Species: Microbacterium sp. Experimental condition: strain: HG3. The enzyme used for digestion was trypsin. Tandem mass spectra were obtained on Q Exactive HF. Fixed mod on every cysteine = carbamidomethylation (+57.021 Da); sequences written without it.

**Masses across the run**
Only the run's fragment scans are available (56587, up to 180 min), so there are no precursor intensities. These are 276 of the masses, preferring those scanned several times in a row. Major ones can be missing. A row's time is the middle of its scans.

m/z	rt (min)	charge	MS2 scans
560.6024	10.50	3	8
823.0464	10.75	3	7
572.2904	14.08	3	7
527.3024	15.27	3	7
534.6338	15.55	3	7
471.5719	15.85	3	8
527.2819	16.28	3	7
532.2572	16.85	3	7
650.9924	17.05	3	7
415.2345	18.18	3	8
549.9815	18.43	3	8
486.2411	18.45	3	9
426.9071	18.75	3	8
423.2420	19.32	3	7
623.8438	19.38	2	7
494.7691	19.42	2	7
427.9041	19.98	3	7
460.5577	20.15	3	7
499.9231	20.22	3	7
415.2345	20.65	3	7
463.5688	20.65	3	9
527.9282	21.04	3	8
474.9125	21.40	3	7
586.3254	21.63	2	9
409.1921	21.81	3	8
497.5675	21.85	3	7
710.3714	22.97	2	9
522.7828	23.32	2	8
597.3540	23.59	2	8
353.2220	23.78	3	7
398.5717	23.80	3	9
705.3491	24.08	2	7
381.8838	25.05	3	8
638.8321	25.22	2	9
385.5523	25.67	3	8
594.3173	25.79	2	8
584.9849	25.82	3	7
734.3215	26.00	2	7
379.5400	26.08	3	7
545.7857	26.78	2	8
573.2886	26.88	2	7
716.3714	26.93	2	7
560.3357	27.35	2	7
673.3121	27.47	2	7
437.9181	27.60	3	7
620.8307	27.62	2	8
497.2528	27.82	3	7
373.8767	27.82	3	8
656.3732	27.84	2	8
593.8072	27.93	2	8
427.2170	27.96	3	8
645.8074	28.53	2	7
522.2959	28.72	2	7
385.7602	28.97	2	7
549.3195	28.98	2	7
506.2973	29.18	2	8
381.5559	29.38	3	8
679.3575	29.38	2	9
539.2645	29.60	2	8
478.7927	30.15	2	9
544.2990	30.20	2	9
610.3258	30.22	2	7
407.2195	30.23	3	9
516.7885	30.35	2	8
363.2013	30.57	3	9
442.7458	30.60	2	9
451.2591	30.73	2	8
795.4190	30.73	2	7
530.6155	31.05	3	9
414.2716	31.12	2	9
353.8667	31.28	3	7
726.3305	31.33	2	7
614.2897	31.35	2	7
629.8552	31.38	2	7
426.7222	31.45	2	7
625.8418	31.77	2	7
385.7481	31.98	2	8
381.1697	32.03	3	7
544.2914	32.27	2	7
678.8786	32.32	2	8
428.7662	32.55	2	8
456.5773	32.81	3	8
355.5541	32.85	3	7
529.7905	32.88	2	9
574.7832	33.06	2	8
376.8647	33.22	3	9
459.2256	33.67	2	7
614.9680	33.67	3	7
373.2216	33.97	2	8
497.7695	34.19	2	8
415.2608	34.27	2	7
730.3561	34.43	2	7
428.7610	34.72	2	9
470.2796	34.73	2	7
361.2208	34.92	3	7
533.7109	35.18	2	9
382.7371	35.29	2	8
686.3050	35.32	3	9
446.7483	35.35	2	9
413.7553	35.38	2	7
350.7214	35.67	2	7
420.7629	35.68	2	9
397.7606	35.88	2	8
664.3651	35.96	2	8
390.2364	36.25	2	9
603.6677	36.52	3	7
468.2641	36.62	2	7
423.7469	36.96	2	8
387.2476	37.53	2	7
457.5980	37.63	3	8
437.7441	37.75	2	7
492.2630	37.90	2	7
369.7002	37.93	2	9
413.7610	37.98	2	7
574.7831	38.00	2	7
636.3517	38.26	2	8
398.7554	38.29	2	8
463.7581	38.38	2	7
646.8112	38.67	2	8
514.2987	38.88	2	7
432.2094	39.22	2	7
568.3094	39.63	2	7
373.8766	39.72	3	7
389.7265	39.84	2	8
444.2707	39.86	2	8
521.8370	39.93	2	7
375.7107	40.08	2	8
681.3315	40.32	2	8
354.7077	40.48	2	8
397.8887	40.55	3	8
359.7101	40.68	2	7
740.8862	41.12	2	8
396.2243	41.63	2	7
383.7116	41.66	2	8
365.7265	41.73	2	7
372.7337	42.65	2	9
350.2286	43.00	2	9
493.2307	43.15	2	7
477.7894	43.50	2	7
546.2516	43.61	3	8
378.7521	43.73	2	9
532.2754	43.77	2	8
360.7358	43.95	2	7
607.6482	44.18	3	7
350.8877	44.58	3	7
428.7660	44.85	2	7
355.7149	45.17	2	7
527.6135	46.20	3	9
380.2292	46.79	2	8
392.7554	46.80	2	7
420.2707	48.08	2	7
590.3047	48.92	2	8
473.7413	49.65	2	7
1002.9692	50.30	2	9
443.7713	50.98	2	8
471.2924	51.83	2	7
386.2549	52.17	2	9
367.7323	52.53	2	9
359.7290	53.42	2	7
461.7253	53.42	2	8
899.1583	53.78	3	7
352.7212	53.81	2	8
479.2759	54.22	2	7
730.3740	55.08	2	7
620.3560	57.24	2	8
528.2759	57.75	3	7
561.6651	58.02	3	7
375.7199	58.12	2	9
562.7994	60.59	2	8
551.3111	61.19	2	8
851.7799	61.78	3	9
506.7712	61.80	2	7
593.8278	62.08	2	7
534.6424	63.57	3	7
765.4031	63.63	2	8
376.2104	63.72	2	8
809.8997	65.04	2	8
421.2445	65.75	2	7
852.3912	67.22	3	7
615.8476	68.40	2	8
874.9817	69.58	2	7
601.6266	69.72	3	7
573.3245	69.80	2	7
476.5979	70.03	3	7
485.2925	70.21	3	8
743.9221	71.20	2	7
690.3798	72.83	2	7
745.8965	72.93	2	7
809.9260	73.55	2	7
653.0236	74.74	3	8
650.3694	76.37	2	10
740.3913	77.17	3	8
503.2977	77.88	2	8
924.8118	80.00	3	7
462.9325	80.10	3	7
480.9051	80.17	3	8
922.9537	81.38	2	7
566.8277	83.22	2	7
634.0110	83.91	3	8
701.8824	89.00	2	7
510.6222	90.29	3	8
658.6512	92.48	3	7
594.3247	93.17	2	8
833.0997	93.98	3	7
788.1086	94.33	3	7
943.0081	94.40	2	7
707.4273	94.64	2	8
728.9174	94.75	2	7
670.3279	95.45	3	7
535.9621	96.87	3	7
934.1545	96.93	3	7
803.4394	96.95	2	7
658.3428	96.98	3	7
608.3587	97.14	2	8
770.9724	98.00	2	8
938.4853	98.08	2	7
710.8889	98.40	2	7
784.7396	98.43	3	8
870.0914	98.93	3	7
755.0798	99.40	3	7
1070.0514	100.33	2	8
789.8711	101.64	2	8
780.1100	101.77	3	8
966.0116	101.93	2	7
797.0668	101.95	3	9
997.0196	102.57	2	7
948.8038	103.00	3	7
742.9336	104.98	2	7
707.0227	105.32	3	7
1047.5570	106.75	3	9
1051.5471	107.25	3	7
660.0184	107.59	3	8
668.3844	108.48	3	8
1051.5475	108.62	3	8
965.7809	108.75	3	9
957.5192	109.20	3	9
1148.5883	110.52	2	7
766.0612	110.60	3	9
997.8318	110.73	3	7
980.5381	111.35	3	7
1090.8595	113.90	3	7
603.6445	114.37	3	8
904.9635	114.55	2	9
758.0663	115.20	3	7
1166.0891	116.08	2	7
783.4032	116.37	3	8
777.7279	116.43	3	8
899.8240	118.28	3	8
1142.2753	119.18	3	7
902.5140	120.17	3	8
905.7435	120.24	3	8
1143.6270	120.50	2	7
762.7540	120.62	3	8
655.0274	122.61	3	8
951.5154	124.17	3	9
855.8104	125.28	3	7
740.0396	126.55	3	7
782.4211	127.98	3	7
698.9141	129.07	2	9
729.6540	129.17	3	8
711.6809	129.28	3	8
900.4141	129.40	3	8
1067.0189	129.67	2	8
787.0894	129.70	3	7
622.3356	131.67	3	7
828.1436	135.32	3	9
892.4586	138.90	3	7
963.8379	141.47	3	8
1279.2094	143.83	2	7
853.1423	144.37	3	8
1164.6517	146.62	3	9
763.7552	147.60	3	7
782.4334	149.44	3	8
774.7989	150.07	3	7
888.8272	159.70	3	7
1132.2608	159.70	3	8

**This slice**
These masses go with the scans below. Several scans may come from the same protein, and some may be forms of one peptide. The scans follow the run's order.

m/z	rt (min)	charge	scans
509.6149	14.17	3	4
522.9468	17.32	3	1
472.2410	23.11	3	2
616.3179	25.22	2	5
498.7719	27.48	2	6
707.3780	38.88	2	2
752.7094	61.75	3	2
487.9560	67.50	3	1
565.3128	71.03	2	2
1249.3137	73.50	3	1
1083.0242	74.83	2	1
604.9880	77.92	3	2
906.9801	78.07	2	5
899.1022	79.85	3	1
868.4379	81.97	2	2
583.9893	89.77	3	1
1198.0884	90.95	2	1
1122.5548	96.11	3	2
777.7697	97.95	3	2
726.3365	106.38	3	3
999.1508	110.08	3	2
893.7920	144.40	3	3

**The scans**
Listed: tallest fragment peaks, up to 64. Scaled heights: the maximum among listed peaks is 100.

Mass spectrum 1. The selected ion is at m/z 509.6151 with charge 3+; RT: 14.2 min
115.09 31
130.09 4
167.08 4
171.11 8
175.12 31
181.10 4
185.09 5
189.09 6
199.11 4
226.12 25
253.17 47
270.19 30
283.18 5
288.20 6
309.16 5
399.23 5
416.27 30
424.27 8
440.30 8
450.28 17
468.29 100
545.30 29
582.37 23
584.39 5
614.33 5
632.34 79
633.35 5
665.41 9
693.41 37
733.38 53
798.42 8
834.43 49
Candidates:
- LRPTPQTTSEQLR (confidence 99%)
Peak labels:
  468.29 b4
  632.34 y5
  733.38 y6
  834.43 y7
  253.17 b2-NH3
  693.41 b6
  175.12 y1
  270.19 b2
  416.27 y3
  545.30 y4
  226.12 internal PQ
  450.28 b4-H2O
  665.41 a6
  171.11 internal PT-CO
  440.30 a4
  288.20 y2
  189.09 internal TS
  399.23 y3-NH3
  283.18 b5^2
  614.33 y5-H2O
  181.10 internal PT-H2O
  199.11 internal PT

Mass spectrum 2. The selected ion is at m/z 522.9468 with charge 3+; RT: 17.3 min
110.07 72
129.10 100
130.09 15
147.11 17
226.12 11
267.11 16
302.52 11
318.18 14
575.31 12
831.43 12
Candidates:
- HEDLKLANATGVGNK (confidence 65%)
- HEDIKLANATGVGNK (confidence 20%)
Mass alone cannot separate the I and L versions.
Peak labels (first sequence):
  129.10 y1-H2O
  110.07 imm. H
  147.11 y1
  267.11 b2
  130.09 y1-NH3
  318.18 y3
  575.31 y6
  831.43 y9

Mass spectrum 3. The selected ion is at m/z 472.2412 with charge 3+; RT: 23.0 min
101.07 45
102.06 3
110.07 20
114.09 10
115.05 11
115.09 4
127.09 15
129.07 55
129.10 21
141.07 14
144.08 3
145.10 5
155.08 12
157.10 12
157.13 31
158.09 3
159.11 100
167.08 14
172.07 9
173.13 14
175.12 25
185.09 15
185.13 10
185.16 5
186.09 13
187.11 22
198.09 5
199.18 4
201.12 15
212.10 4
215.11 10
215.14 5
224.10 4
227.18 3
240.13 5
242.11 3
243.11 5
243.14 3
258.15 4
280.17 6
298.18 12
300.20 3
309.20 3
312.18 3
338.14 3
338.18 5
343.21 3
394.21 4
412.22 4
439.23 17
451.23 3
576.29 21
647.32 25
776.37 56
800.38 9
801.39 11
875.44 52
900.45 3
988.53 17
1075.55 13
Candidates:
- AGGGPSLVEAHTYR (confidence 99%)
Peak labels:
  776.37 y6
  129.07 b2
  875.44 y7
  101.07 a2
  175.12 y1
  647.32 y5
  576.29 y4
  110.07 imm. H
  439.23 y3
  988.53 y8
  127.09 internal GP-CO
  185.09 internal PS
  201.12 internal SL
  173.13 internal SL-CO
  167.08 internal PS-H2O
  186.09 b3
  1075.55 y9
  155.08 internal GP
  157.10 internal PS-CO
  298.18 internal PSL
  115.05 internal GG
  215.11 a4
  172.07 internal GGG
  280.17 internal PSL-H2O
  243.11 b4
  338.18 y2
  224.10 internal GPS-H2O
  212.10 internal GGP
  242.11 internal GPS
  102.06 imm. E
  338.14 internal EAH
  158.09 a3

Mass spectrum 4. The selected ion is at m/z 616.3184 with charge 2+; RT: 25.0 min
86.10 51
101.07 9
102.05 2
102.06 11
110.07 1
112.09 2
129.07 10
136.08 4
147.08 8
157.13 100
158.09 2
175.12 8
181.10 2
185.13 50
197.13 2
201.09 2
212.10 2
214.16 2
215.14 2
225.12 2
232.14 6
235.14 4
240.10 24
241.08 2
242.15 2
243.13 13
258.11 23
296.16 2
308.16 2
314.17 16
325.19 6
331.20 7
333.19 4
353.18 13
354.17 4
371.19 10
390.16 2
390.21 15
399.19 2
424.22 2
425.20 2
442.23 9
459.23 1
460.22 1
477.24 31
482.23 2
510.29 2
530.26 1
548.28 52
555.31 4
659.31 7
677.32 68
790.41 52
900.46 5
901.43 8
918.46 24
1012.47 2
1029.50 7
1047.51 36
Candidates:
- AIEQLEASGTGR (confidence 99%)
Peak labels:
  157.13 a2
  677.32 y7
  548.28 y6
  790.41 y8
  86.10 imm. L/I
  185.13 b2
  1047.51 y10
  477.24 y5
  918.46 y9
  240.10 internal EQ-H2O
  258.11 internal EQ
  314.17 b3
  390.21 y4
  353.18 internal IEQ-H2O
  243.13 internal IE
  102.06 imm. E
  371.19 internal IEQ
  442.23 b4
  101.07 imm. Q
  901.43 y9-NH3
  175.12 y1
  1029.50 y10-H2O
  659.31 y7-H2O
  232.14 y2
  900.46 y9-H2O
  555.31 b5
  333.19 y3
  242.15 internal QL
  215.14 internal IE-CO
  425.20 b4-NH3
  225.12 internal IE-H2O
  158.09 y1-NH3
  424.22 b4-H2O
  214.16 internal QL-CO
  296.16 b3-H2O
  112.09 imm. R-NH3
  201.09 internal EA
  460.22 y5-NH3
  459.23 y5-H2O

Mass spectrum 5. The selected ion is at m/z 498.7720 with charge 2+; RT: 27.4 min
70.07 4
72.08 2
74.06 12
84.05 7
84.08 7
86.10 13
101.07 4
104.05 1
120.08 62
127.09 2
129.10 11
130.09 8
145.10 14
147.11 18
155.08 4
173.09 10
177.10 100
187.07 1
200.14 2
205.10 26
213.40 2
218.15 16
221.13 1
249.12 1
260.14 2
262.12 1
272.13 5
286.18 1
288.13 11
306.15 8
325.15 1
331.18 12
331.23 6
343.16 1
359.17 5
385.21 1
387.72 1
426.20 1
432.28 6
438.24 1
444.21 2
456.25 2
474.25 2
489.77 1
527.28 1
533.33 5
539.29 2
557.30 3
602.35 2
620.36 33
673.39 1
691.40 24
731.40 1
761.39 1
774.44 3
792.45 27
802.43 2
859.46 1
Candidates:
- GFTASTTLAK (confidence 99%)
Peak labels:
  177.10 a2
  120.08 imm. F
  620.36 y6
  792.45 y8
  205.10 b2
  691.40 y7
  147.11 y1
  218.15 y2
  145.10 internal TA-CO
  86.10 imm. L/I
  74.06 imm. T
  288.13 b3-H2O
  129.10 y1-H2O
  173.09 internal TA
  306.15 b3
  130.09 y1-NH3
  84.08 imm. K-NH3
  432.28 y4
  359.17 b4-H2O
  533.33 y5
  155.08 internal TA-H2O
  774.44 y8-H2O
  602.35 y6-H2O
  200.14 y2-H2O
  489.77 precursor-H2O^2
  221.13 internal FT-CO
  249.12 internal FT
  387.72 y8-H2O^2
  673.39 y7-H2O

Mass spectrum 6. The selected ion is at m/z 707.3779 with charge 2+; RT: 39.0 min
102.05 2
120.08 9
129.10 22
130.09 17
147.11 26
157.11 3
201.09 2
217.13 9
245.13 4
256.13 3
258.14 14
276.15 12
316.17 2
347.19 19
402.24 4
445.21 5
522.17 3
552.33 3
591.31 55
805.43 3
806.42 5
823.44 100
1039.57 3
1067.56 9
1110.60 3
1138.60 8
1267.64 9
Candidates:
- RPAVQVGDPFAEK (confidence 90%)
Peak labels:
  823.44 b8
  591.31 y5
  147.11 y1
  129.10 y1-H2O
  347.19 y3
  130.09 y1-NH3
  258.14 y2-H2O
  276.15 y2
  1067.56 b10
  120.08 imm. F
  1267.64 b12
  217.13 internal PF-CO
  1138.60 b11
  806.42 b8-NH3
  445.21 internal PFAE
  245.13 internal PF
  552.33 b5
  805.43 b8-H2O
  1039.57 a10
  102.05 imm. E
  201.09 internal AE
  316.17 internal PFA

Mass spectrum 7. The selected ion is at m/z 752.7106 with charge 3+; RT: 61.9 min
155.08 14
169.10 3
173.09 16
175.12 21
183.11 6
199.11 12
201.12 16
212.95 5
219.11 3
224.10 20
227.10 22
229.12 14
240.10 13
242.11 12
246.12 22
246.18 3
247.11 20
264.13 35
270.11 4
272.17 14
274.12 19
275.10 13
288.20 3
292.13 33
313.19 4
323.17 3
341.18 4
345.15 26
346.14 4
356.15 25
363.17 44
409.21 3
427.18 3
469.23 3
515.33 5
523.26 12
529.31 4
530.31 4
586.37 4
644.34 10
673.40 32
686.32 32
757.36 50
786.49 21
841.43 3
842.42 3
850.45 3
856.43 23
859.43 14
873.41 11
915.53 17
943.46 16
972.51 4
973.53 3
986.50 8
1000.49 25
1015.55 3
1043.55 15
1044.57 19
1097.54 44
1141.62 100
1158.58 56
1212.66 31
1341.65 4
Candidates:
- TALSRN[+0.9840]GGTLADPGSVAYNFSR with an M+1 precursor (confidence 90%)
Peak labels:
  1158.58 b12
  757.36 y6
  1097.54 y10
  686.32 y5
  1000.49 y9
  856.43 y7
  175.12 y1
  224.10 internal PGS-H2O
  173.09 b2
  943.46 y8
  1043.55 b11
  155.08 b2-H2O
  859.43 b9
  523.26 y4
  242.11 internal PGS
  644.34 b6
  270.11 internal DPG
  341.18 internal PGSV
  972.51 b10
  530.31 b5 13C
  529.31 b5
  841.43 b9-H2O
  409.21 y3
  1015.55 a11

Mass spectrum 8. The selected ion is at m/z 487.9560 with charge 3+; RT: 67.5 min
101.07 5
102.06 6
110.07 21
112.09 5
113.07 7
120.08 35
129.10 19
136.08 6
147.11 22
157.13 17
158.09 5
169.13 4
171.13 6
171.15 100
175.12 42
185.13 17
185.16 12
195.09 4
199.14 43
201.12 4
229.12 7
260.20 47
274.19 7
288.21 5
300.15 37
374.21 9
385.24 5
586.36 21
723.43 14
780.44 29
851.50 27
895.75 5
Candidates:
- VVLADLAGHVIAQR (confidence 99%)
Peak labels:
  171.15 a2
  199.14 b2
  175.12 y1
  300.15 internal LAD
  780.44 y7
  586.36 y5
  110.07 imm. H
  185.13 internal LA
  157.13 internal LA-CO
  723.43 y6
  374.21 y3
  229.12 internal DL
  112.09 imm. R-NH3
  158.09 y1-NH3
  101.07 imm. Q
  195.09 internal GH
  201.12 internal DL-CO

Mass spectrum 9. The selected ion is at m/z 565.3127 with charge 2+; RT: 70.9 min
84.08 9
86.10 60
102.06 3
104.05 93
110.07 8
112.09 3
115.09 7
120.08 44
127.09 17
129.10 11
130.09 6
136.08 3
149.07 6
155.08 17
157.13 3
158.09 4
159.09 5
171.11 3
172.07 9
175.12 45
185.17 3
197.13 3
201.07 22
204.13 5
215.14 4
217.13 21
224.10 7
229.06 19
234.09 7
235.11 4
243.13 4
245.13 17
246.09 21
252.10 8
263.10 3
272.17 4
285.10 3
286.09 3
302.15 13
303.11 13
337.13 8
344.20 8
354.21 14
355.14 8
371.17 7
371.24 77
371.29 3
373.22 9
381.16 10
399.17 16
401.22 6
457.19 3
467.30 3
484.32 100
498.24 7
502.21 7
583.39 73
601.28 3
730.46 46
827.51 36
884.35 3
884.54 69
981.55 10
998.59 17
Candidates:
- MNGPFVLPVR (confidence 99%)
Peak labels:
  484.32 y4
  104.05 imm. M
  371.24 y3
  583.39 y5
  884.54 y8
  86.10 imm. L/I
  730.46 y6
  175.12 y1
  120.08 imm. F
  827.51 y7
  246.09 b2
  217.13 internal PF-CO
  229.06 b2-NH3
  127.09 internal GP-CO
  245.13 internal PF
  155.08 internal GP
  998.59 y9
  354.21 y3-NH3
  303.11 b3
  302.15 internal GPF
  981.55 y9-NH3
  172.07 internal NG
  344.20 internal PFV
  401.22 internal GPFV
  158.09 y1-NH3
  467.30 y4-NH3
  285.10 b3-H2O
  197.13 internal PV
  286.09 b3-NH3
  112.09 imm. R-NH3

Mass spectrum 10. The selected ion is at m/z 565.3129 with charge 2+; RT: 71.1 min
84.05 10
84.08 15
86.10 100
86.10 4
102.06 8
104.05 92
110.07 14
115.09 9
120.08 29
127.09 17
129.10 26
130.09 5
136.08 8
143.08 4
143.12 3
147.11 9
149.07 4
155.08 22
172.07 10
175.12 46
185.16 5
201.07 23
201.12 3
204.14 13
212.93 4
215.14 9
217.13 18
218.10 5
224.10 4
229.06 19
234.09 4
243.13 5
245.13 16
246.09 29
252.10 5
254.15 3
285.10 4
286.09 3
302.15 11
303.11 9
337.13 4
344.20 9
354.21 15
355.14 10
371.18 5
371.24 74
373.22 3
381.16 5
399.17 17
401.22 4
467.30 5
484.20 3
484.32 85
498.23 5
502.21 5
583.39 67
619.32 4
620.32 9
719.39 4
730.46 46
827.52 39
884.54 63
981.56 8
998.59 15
The same precursor as scan 9 and at about the same time. Recurring here: that scan's y1, y3, y4, y5, y6, y7, y8 and y9.
Candidates:
- MNGPFVLPVR (confidence 99%)
Peak labels:
  86.10 imm. L/I
  104.05 imm. M
  484.32 y4
  371.24 y3
  583.39 y5
  884.54 y8
  175.12 y1
  730.46 y6
  827.52 y7
  246.09 b2
  120.08 imm. F
  155.08 internal GP
  229.06 b2-NH3
  217.13 internal PF-CO
  127.09 internal GP-CO
  245.13 internal PF
  998.59 y9
  354.21 y3-NH3
  302.15 internal GPF
  172.07 internal NG
  303.11 b3
  344.20 internal PFV
  218.10 a2
  467.30 y4-NH3
  285.10 b3-H2O
  401.22 internal GPFV
  286.09 b3-NH3

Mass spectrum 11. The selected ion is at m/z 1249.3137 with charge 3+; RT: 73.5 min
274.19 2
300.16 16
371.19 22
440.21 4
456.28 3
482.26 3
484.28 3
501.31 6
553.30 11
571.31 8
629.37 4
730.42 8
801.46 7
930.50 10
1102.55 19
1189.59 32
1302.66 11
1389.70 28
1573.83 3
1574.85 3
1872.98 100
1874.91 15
Candidates: unidentified

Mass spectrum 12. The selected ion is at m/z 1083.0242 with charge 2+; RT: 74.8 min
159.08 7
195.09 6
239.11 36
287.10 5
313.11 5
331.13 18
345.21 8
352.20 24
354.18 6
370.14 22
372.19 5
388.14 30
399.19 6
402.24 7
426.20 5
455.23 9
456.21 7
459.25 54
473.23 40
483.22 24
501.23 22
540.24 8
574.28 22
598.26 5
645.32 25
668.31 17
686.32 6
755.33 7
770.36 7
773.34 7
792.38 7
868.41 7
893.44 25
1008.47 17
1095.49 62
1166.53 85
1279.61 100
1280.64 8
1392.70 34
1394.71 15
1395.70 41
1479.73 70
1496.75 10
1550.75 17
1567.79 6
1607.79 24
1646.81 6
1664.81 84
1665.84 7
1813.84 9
Candidates:
- TGGDGIGGASILASDTFADGGPTK (confidence 99%)
Peak labels:
  1279.61 y13
  1166.53 y12
  1664.81 y18
  1479.73 y15
  1095.49 y11
  459.25 y5
  473.23 a6
  1392.70 y14
  388.14 b5
  893.44 y9
  645.32 y7
  483.22 b6-H2O
  1607.79 y17
  574.28 y6
  501.23 b6
  370.14 b5-H2O
  331.13 b4
  1550.75 y16
  668.31 b9-H2O
  1008.47 y10
  540.24 b7-H2O
  345.21 y3
  402.24 y4
  159.08 b2
  773.34 b10
  755.33 b10-H2O
  792.38 y8
  868.41 b11-H2O
  1646.81 y18-H2O
  686.32 b9
  287.10 internal GGDG
  313.11 b4-H2O

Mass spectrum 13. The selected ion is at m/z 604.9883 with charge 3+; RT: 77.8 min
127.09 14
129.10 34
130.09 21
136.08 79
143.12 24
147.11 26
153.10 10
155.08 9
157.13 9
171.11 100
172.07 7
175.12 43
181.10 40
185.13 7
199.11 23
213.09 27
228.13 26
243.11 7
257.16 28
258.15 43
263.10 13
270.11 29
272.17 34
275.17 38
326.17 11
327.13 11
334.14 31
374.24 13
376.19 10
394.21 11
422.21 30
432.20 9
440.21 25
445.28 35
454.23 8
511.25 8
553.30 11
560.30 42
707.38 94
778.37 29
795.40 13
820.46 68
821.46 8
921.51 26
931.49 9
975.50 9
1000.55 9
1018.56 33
Candidates:
- LGGPDLAGNPTLFDAVQK (confidence 99%)
Peak labels:
  171.11 b2
  707.38 y6
  820.46 y7
  258.15 y2-NH3
  560.30 y5
  181.10 internal PT-H2O
  275.17 y2
  445.28 y4
  129.10 y1-H2O
  1018.56 y9
  334.14 internal FDA
  422.21 b5-H2O
  270.11 internal GPD
  778.37 b9-NH3
  257.16 y2-H2O
  213.09 internal PD
  228.13 b3
  921.51 y8
  147.11 y1
  440.21 b5
  143.12 a2
  199.11 internal PT
  130.09 y1-NH3
  127.09 internal GP-CO
  374.24 y3
  263.10 internal FD
  795.40 b9
  327.13 internal GGPD
  553.30 b6
  326.17 internal PDL
  153.10 b2-H2O
  1000.55 y9-H2O
  975.50 b11-H2O
  155.08 internal GP
  243.11 internal AGN
  172.07 internal GN

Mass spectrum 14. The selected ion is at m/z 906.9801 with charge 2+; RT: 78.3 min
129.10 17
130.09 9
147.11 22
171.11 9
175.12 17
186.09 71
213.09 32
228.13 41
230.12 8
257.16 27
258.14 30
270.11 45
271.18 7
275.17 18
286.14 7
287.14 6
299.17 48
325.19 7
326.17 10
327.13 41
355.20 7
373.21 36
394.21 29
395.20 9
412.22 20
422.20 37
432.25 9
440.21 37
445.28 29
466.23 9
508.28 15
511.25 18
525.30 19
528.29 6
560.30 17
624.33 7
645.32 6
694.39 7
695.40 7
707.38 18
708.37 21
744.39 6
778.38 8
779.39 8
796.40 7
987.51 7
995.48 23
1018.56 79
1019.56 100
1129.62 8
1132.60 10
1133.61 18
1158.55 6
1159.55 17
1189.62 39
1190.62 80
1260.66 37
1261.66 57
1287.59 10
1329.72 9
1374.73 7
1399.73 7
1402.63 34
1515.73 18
Same neutral mass as scan 13, in a different charge state and at about the same time. The peaks in common include scan 13's b3, b5, y1, y2, y4, y5, y6 and y9.
Candidates:
- LGGPDLAGNPTLFDAVQK (confidence 99%)
Peak labels:
  1019.56 y9 13C
  1018.56 y9
  1261.66 y12 13C
  299.17 internal AVQ
  270.11 internal GPD
  228.13 b3
  327.13 internal GGPD
  1189.62 y11
  422.20 b5-H2O
  440.21 b5
  1260.66 y12
  258.14 y2-NH3
  445.28 y4
  257.16 y2-H2O
  147.11 y1
  412.22 a5
  275.17 y2
  707.38 y6
  129.10 y1-H2O
  560.30 y5
  326.17 internal PDL
  1132.60 y10
  171.11 b2
  130.09 y1-NH3
  779.39 b9-NH3 13C
  778.38 b9-NH3
  286.14 internal DAV
  325.19 b4
  645.32 internal PTLFDA

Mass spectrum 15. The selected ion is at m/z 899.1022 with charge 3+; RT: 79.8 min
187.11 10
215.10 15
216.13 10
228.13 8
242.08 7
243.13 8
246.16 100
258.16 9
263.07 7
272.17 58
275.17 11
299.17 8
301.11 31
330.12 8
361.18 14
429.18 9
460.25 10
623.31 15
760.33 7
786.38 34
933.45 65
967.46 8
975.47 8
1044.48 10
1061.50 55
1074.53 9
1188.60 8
Candidates:
- VDMTLSKPFQGSENVQFYYVDAR with an M+1 precursor (confidence 65%)
- VDMTLSKPFEGSENVQFYYVDAR (confidence 25%)
Another sequence also explains some of the peaks.
Peak labels (first sequence):
  246.16 y2
  933.45 y7
  1061.50 y8
  786.38 y6
  215.10 b2
  623.31 y5
  361.18 y3
  216.13 internal SK
  187.11 a2
  1044.48 y8-NH3
  460.25 y4
  429.18 b4-H2O
  228.13 internal VQ

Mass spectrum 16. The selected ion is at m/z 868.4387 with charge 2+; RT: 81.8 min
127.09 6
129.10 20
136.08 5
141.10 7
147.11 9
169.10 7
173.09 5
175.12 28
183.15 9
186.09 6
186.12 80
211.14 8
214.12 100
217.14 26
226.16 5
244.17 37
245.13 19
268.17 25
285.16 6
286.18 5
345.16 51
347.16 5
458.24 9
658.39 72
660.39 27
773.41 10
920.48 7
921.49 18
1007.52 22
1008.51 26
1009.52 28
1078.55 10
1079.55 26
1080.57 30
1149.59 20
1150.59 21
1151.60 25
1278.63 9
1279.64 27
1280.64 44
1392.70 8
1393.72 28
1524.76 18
Candidates:
- NVMIEAASFDPTTIAR (confidence 99%)
Peak labels:
  214.12 b2
  186.12 a2
  658.39 y6
  345.16 b3
  1009.52 y9 13C2
  175.12 y1
  217.14 internal MI-CO
  1008.51 y9 13C
  268.17 internal TIA-H2O
  1007.52 y9
  1150.59 y11 13C
  1149.59 y11
  245.13 internal MI
  773.41 y7
  1078.55 y10
  1278.63 y12
  458.24 b4
  920.48 y8
  286.18 internal TIA

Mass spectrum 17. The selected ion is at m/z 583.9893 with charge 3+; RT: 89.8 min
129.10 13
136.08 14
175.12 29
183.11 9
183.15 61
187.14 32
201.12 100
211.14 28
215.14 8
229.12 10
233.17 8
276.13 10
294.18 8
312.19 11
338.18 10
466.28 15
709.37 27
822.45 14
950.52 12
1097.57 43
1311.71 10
Candidates:
- DLPLTIFQIQDKYR (confidence 99%)
Peak labels:
  201.12 a2
  183.15 internal LP-CO
  1097.57 y8
  187.14 internal LT-CO
  175.12 y1
  211.14 internal LP
  709.37 y5
  466.28 y3
  822.45 y6
  136.08 imm. Y
  950.52 y7
  312.19 internal PLT
  229.12 b2
  276.13 internal FQ
  1311.71 y10
  338.18 y2
  215.14 internal LT
  294.18 internal PLT-H2O

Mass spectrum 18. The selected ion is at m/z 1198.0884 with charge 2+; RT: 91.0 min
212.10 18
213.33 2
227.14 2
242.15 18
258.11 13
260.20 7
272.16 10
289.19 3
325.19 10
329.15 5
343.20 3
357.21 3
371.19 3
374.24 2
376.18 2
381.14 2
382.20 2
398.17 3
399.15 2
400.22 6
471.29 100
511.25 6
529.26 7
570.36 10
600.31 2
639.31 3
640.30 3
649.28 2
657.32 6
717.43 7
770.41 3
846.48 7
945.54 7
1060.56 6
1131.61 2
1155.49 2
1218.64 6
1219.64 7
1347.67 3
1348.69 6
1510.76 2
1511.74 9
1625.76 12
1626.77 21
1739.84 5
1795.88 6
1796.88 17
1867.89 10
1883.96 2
Candidates:
- SALQEAGIDYESADVEFVPNLK (confidence 99%)
Peak labels:
  471.29 y4
  1626.77 y14 13C
  242.15 internal LQ
  212.10 internal PN
  258.11 internal QE
  1625.76 y14
  325.19 internal PNL
  272.16 b3
  570.36 y5
  1219.64 y11 13C
  846.48 y7
  945.54 y8
  529.26 b5
  260.20 y2
  717.43 y6
  511.25 b5-H2O
  400.22 b4
  657.32 b7
  1218.64 y11
  1795.88 y16
  1060.56 y9
  329.15 internal QEA
  1347.67 y12
  371.19 internal LQE
  640.30 b7-NH3
  639.31 b7-H2O
  357.21 y3-NH3
  770.41 b8
  1131.61 y10
  1510.76 y13
  374.24 y3
  382.20 b4-H2O
  376.18 internal VEF

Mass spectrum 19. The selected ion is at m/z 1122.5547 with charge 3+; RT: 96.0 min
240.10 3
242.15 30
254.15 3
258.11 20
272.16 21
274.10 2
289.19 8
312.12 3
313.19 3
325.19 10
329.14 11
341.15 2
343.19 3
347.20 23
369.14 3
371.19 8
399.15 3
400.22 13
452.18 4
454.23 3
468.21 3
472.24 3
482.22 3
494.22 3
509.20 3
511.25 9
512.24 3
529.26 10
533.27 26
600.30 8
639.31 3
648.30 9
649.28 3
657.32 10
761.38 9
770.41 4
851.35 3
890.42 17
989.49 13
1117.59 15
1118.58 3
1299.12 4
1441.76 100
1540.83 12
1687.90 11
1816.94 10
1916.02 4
Compared with scan 18, this peptide measures about 970.48 Da heavier. The peaks in common include that scan's b3, b4, b5, b7 and b8. Moved by the same mass: scan 18's y4 to 1441.76 (y13 here), y5 to 1540.83 (y14 here), y6 to 1687.90 (y15 here), y7 to 1816.94 (y16 here), y8 to 1916.02 (y17 here).
Candidates:
- SALQEAGIDYESADVEFVPNLKVEIDADTAR (confidence 99%)
Peak labels:
  1441.76 y13
  242.15 internal LQ
  533.27 y5
  347.20 y3
  272.16 b3
  258.11 internal QE
  890.42 y8
  1117.59 y10
  989.49 y9
  400.22 b4
  1540.83 y14
  329.14 internal QEA
  1687.90 y15
  657.32 b7
  1816.94 y16
  325.19 internal PNL
  529.26 b5
  511.25 b5-H2O
  761.38 y7
  648.30 y6
  600.30 b6
  371.19 internal LQE
  770.41 b8
  1916.02 y17
  313.19 internal ALQ
  639.31 b7-H2O
  254.15 b3-H2O
  240.10 internal QE-H2O
  512.24 b5-NH3

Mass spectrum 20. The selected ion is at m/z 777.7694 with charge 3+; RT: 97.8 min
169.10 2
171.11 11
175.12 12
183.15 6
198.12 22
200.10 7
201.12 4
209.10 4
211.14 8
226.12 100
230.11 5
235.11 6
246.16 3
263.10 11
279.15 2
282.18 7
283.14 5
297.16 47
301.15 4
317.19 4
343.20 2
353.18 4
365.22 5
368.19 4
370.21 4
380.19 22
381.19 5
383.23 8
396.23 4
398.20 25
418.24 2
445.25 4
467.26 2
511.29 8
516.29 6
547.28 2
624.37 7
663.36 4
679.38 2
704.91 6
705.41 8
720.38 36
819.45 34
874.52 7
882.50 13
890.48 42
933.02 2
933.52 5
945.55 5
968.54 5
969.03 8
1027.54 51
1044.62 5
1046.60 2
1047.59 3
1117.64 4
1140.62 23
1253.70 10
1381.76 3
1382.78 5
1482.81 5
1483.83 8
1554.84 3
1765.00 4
Candidates:
- VAPQATPLATQLLHAVGFAQAAR (confidence 99%)
Peak labels:
  226.12 internal PQ
  1027.54 y10
  297.16 internal APQ
  890.48 y9
  720.38 y7
  819.45 y8
  398.20 internal PQAT
  1140.62 y11
  198.12 internal PQ-CO
  882.50 y17^2
  175.12 y1
  171.11 b2
  1253.70 y12
  211.14 internal PL
  383.23 internal ATPL
  969.03 y19^2 13C
  511.29 internal PLATQ
  1483.83 y14 13C
  282.18 internal PLA
  624.37 internal PLATQL
  200.10 internal QA
  516.29 y5
  183.15 internal PL-CO
  283.14 internal QAT-H2O
  933.52 y18^2 13C
  968.54 y19^2
  230.11 internal TQ
  1482.81 y14
  301.15 internal QAT
  663.36 y6
  317.19 y3
  396.23 b4
  445.25 y4
  368.19 internal APQA
  209.10 internal HA
  1381.76 y13
  246.16 y2
  933.02 y18^2
  467.26 b5
  169.10 internal AP
  343.20 internal TQL

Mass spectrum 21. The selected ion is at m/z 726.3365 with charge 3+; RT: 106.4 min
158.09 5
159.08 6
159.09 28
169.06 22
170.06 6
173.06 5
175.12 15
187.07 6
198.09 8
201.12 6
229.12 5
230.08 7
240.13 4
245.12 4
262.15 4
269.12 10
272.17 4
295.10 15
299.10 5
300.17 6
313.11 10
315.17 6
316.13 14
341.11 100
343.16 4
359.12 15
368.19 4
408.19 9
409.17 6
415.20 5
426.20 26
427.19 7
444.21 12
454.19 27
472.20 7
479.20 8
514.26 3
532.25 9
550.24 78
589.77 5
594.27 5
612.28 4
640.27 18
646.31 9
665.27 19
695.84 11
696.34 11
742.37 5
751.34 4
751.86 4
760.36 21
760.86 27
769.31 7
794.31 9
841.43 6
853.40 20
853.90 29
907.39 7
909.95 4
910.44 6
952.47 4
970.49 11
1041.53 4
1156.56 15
Candidates:
- EGGDLWEVLDRLEDAGCSR (confidence 99%)
Peak labels:
  341.11 b4-H2O
  550.24 y5
  853.90 y14^2 13C
  159.09 imm. W
  760.86 y13^2 13C
  169.06 b2-H2O
  760.36 y13^2
  853.40 y14^2
  665.27 y6
  640.27 b6-H2O
  175.12 y1
  359.12 b4
  316.13 internal WE
  444.21 a5
  696.34 y12^2 13C
  695.84 y12^2
  794.31 y7
  646.31 y11^2
  532.25 y9^2
  479.20 y4
  907.39 y8
  230.08 internal GGD
  769.31 b7-H2O
  472.20 b5
  201.12 internal DL-CO
  159.08 a2
  910.44 y15^2 13C
  187.07 b2
  300.17 internal LW
  173.06 internal GD
  415.20 internal DLW
  158.09 y1-NH3
  229.12 internal DL
  589.77 y10^2
  272.17 internal LW-CO
  343.16 internal GGDL
  245.12 y2-NH3
  909.95 y15^2
  262.15 y2
  514.26 internal DRLE

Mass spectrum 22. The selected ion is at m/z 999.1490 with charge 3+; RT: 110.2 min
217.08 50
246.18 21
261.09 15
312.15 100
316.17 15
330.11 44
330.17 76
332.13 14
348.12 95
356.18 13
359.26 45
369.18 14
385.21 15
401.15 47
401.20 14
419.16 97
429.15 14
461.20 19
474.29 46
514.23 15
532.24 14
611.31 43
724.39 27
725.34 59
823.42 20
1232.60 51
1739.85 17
Candidates:
- LSEMAPPSSIQDAWSSTLRDYADDLVK (confidence 90%)
Peak labels:
  312.15 b3-H2O
  419.16 internal SEMA
  348.12 internal SEM
  330.17 b3
  1232.60 y22^2
  217.08 internal SE
  474.29 y4
  359.26 y3
  330.11 internal SEM-H2O
  246.18 y2
  823.42 y7
  461.20 b4
  1739.85 y15
  385.21 internal PSSI
  261.09 internal EM
  514.23 b5-H2O
  532.24 b5
  369.18 internal PPSS
  332.13 internal EMA

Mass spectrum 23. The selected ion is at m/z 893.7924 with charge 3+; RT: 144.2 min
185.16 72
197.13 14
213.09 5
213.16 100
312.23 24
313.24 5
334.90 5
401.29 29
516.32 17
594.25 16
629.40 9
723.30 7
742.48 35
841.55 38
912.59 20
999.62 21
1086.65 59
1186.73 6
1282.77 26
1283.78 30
Candidates: no reliable match

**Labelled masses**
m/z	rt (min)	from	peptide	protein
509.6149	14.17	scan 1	LRPTPQTTSEQLR	-
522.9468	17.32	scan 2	HEDLKLANATGVGNK (I or L uncertain)	purL
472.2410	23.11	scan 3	AGGGPSLVEAHTYR	-
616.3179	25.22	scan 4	AIEQLEASGTGR	-
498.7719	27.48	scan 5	GFTASTTLAK	-
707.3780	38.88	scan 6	RPAVQVGDPFAEK	purL
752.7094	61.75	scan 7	TALSRN[+0.9840]GGTLADPGSVAYNFSR with an M+1 precursor	Probable transcriptional regulatory protein F6W70_08635 (A0A4Y4BB00)
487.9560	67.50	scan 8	VVLADLAGHVIAQR	-
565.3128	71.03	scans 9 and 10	MNGPFVLPVR	-
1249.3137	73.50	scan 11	unassigned	-
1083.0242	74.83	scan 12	TGGDGIGGASILASDTFADGGPTK	a variant or close relative of purL
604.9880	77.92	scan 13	LGGPDLAGNPTLFDAVQK	Probable transcriptional regulatory protein F6W70_08635 (A0A4Y4BB00)
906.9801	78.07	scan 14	LGGPDLAGNPTLFDAVQK	Probable transcriptional regulatory protein F6W70_08635 (A0A4Y4BB00)
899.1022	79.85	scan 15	VDMTLSKPFQGSENVQFYYVDAR with an M+1 precursor (uncertain)	-
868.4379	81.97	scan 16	NVMIEAASFDPTTIAR	-
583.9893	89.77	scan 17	DLPLTIFQIQDKYR	-
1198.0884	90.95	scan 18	SALQEAGIDYESADVEFVPNLK	Probable transcriptional regulatory protein F6W70_08635 (A0A4Y4BB00)
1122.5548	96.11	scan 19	SALQEAGIDYESADVEFVPNLKVEIDADTAR	Probable transcriptional regulatory protein F6W70_08635 (A0A4Y4BB00)
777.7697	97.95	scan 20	VAPQATPLATQLLHAVGFAQAAR	-
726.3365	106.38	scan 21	EGGDLWEVLDRLEDAGCSR	-
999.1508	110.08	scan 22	LSEMAPPSSIQDAWSSTLRDYADDLVK	-
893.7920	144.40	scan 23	unassigned	-

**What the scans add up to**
- Scans 2, 6 and 12: 3 peptides of Phosphoribosylformylglycinamidine synthase subunit PurL (purL, A0AAJ5VBL7, Microbacterium maritypicum) or of its close relatives.
- Scans 7, 13, 14, 18 and 19: 4 peptides of Probable transcriptional regulatory protein F6W70_08635 (F6W70_08635, A0A4Y4BB00, Microbacterium maritypicum). These scans cover residues 38-55, 116-137 and 186-216 of its 253 residues.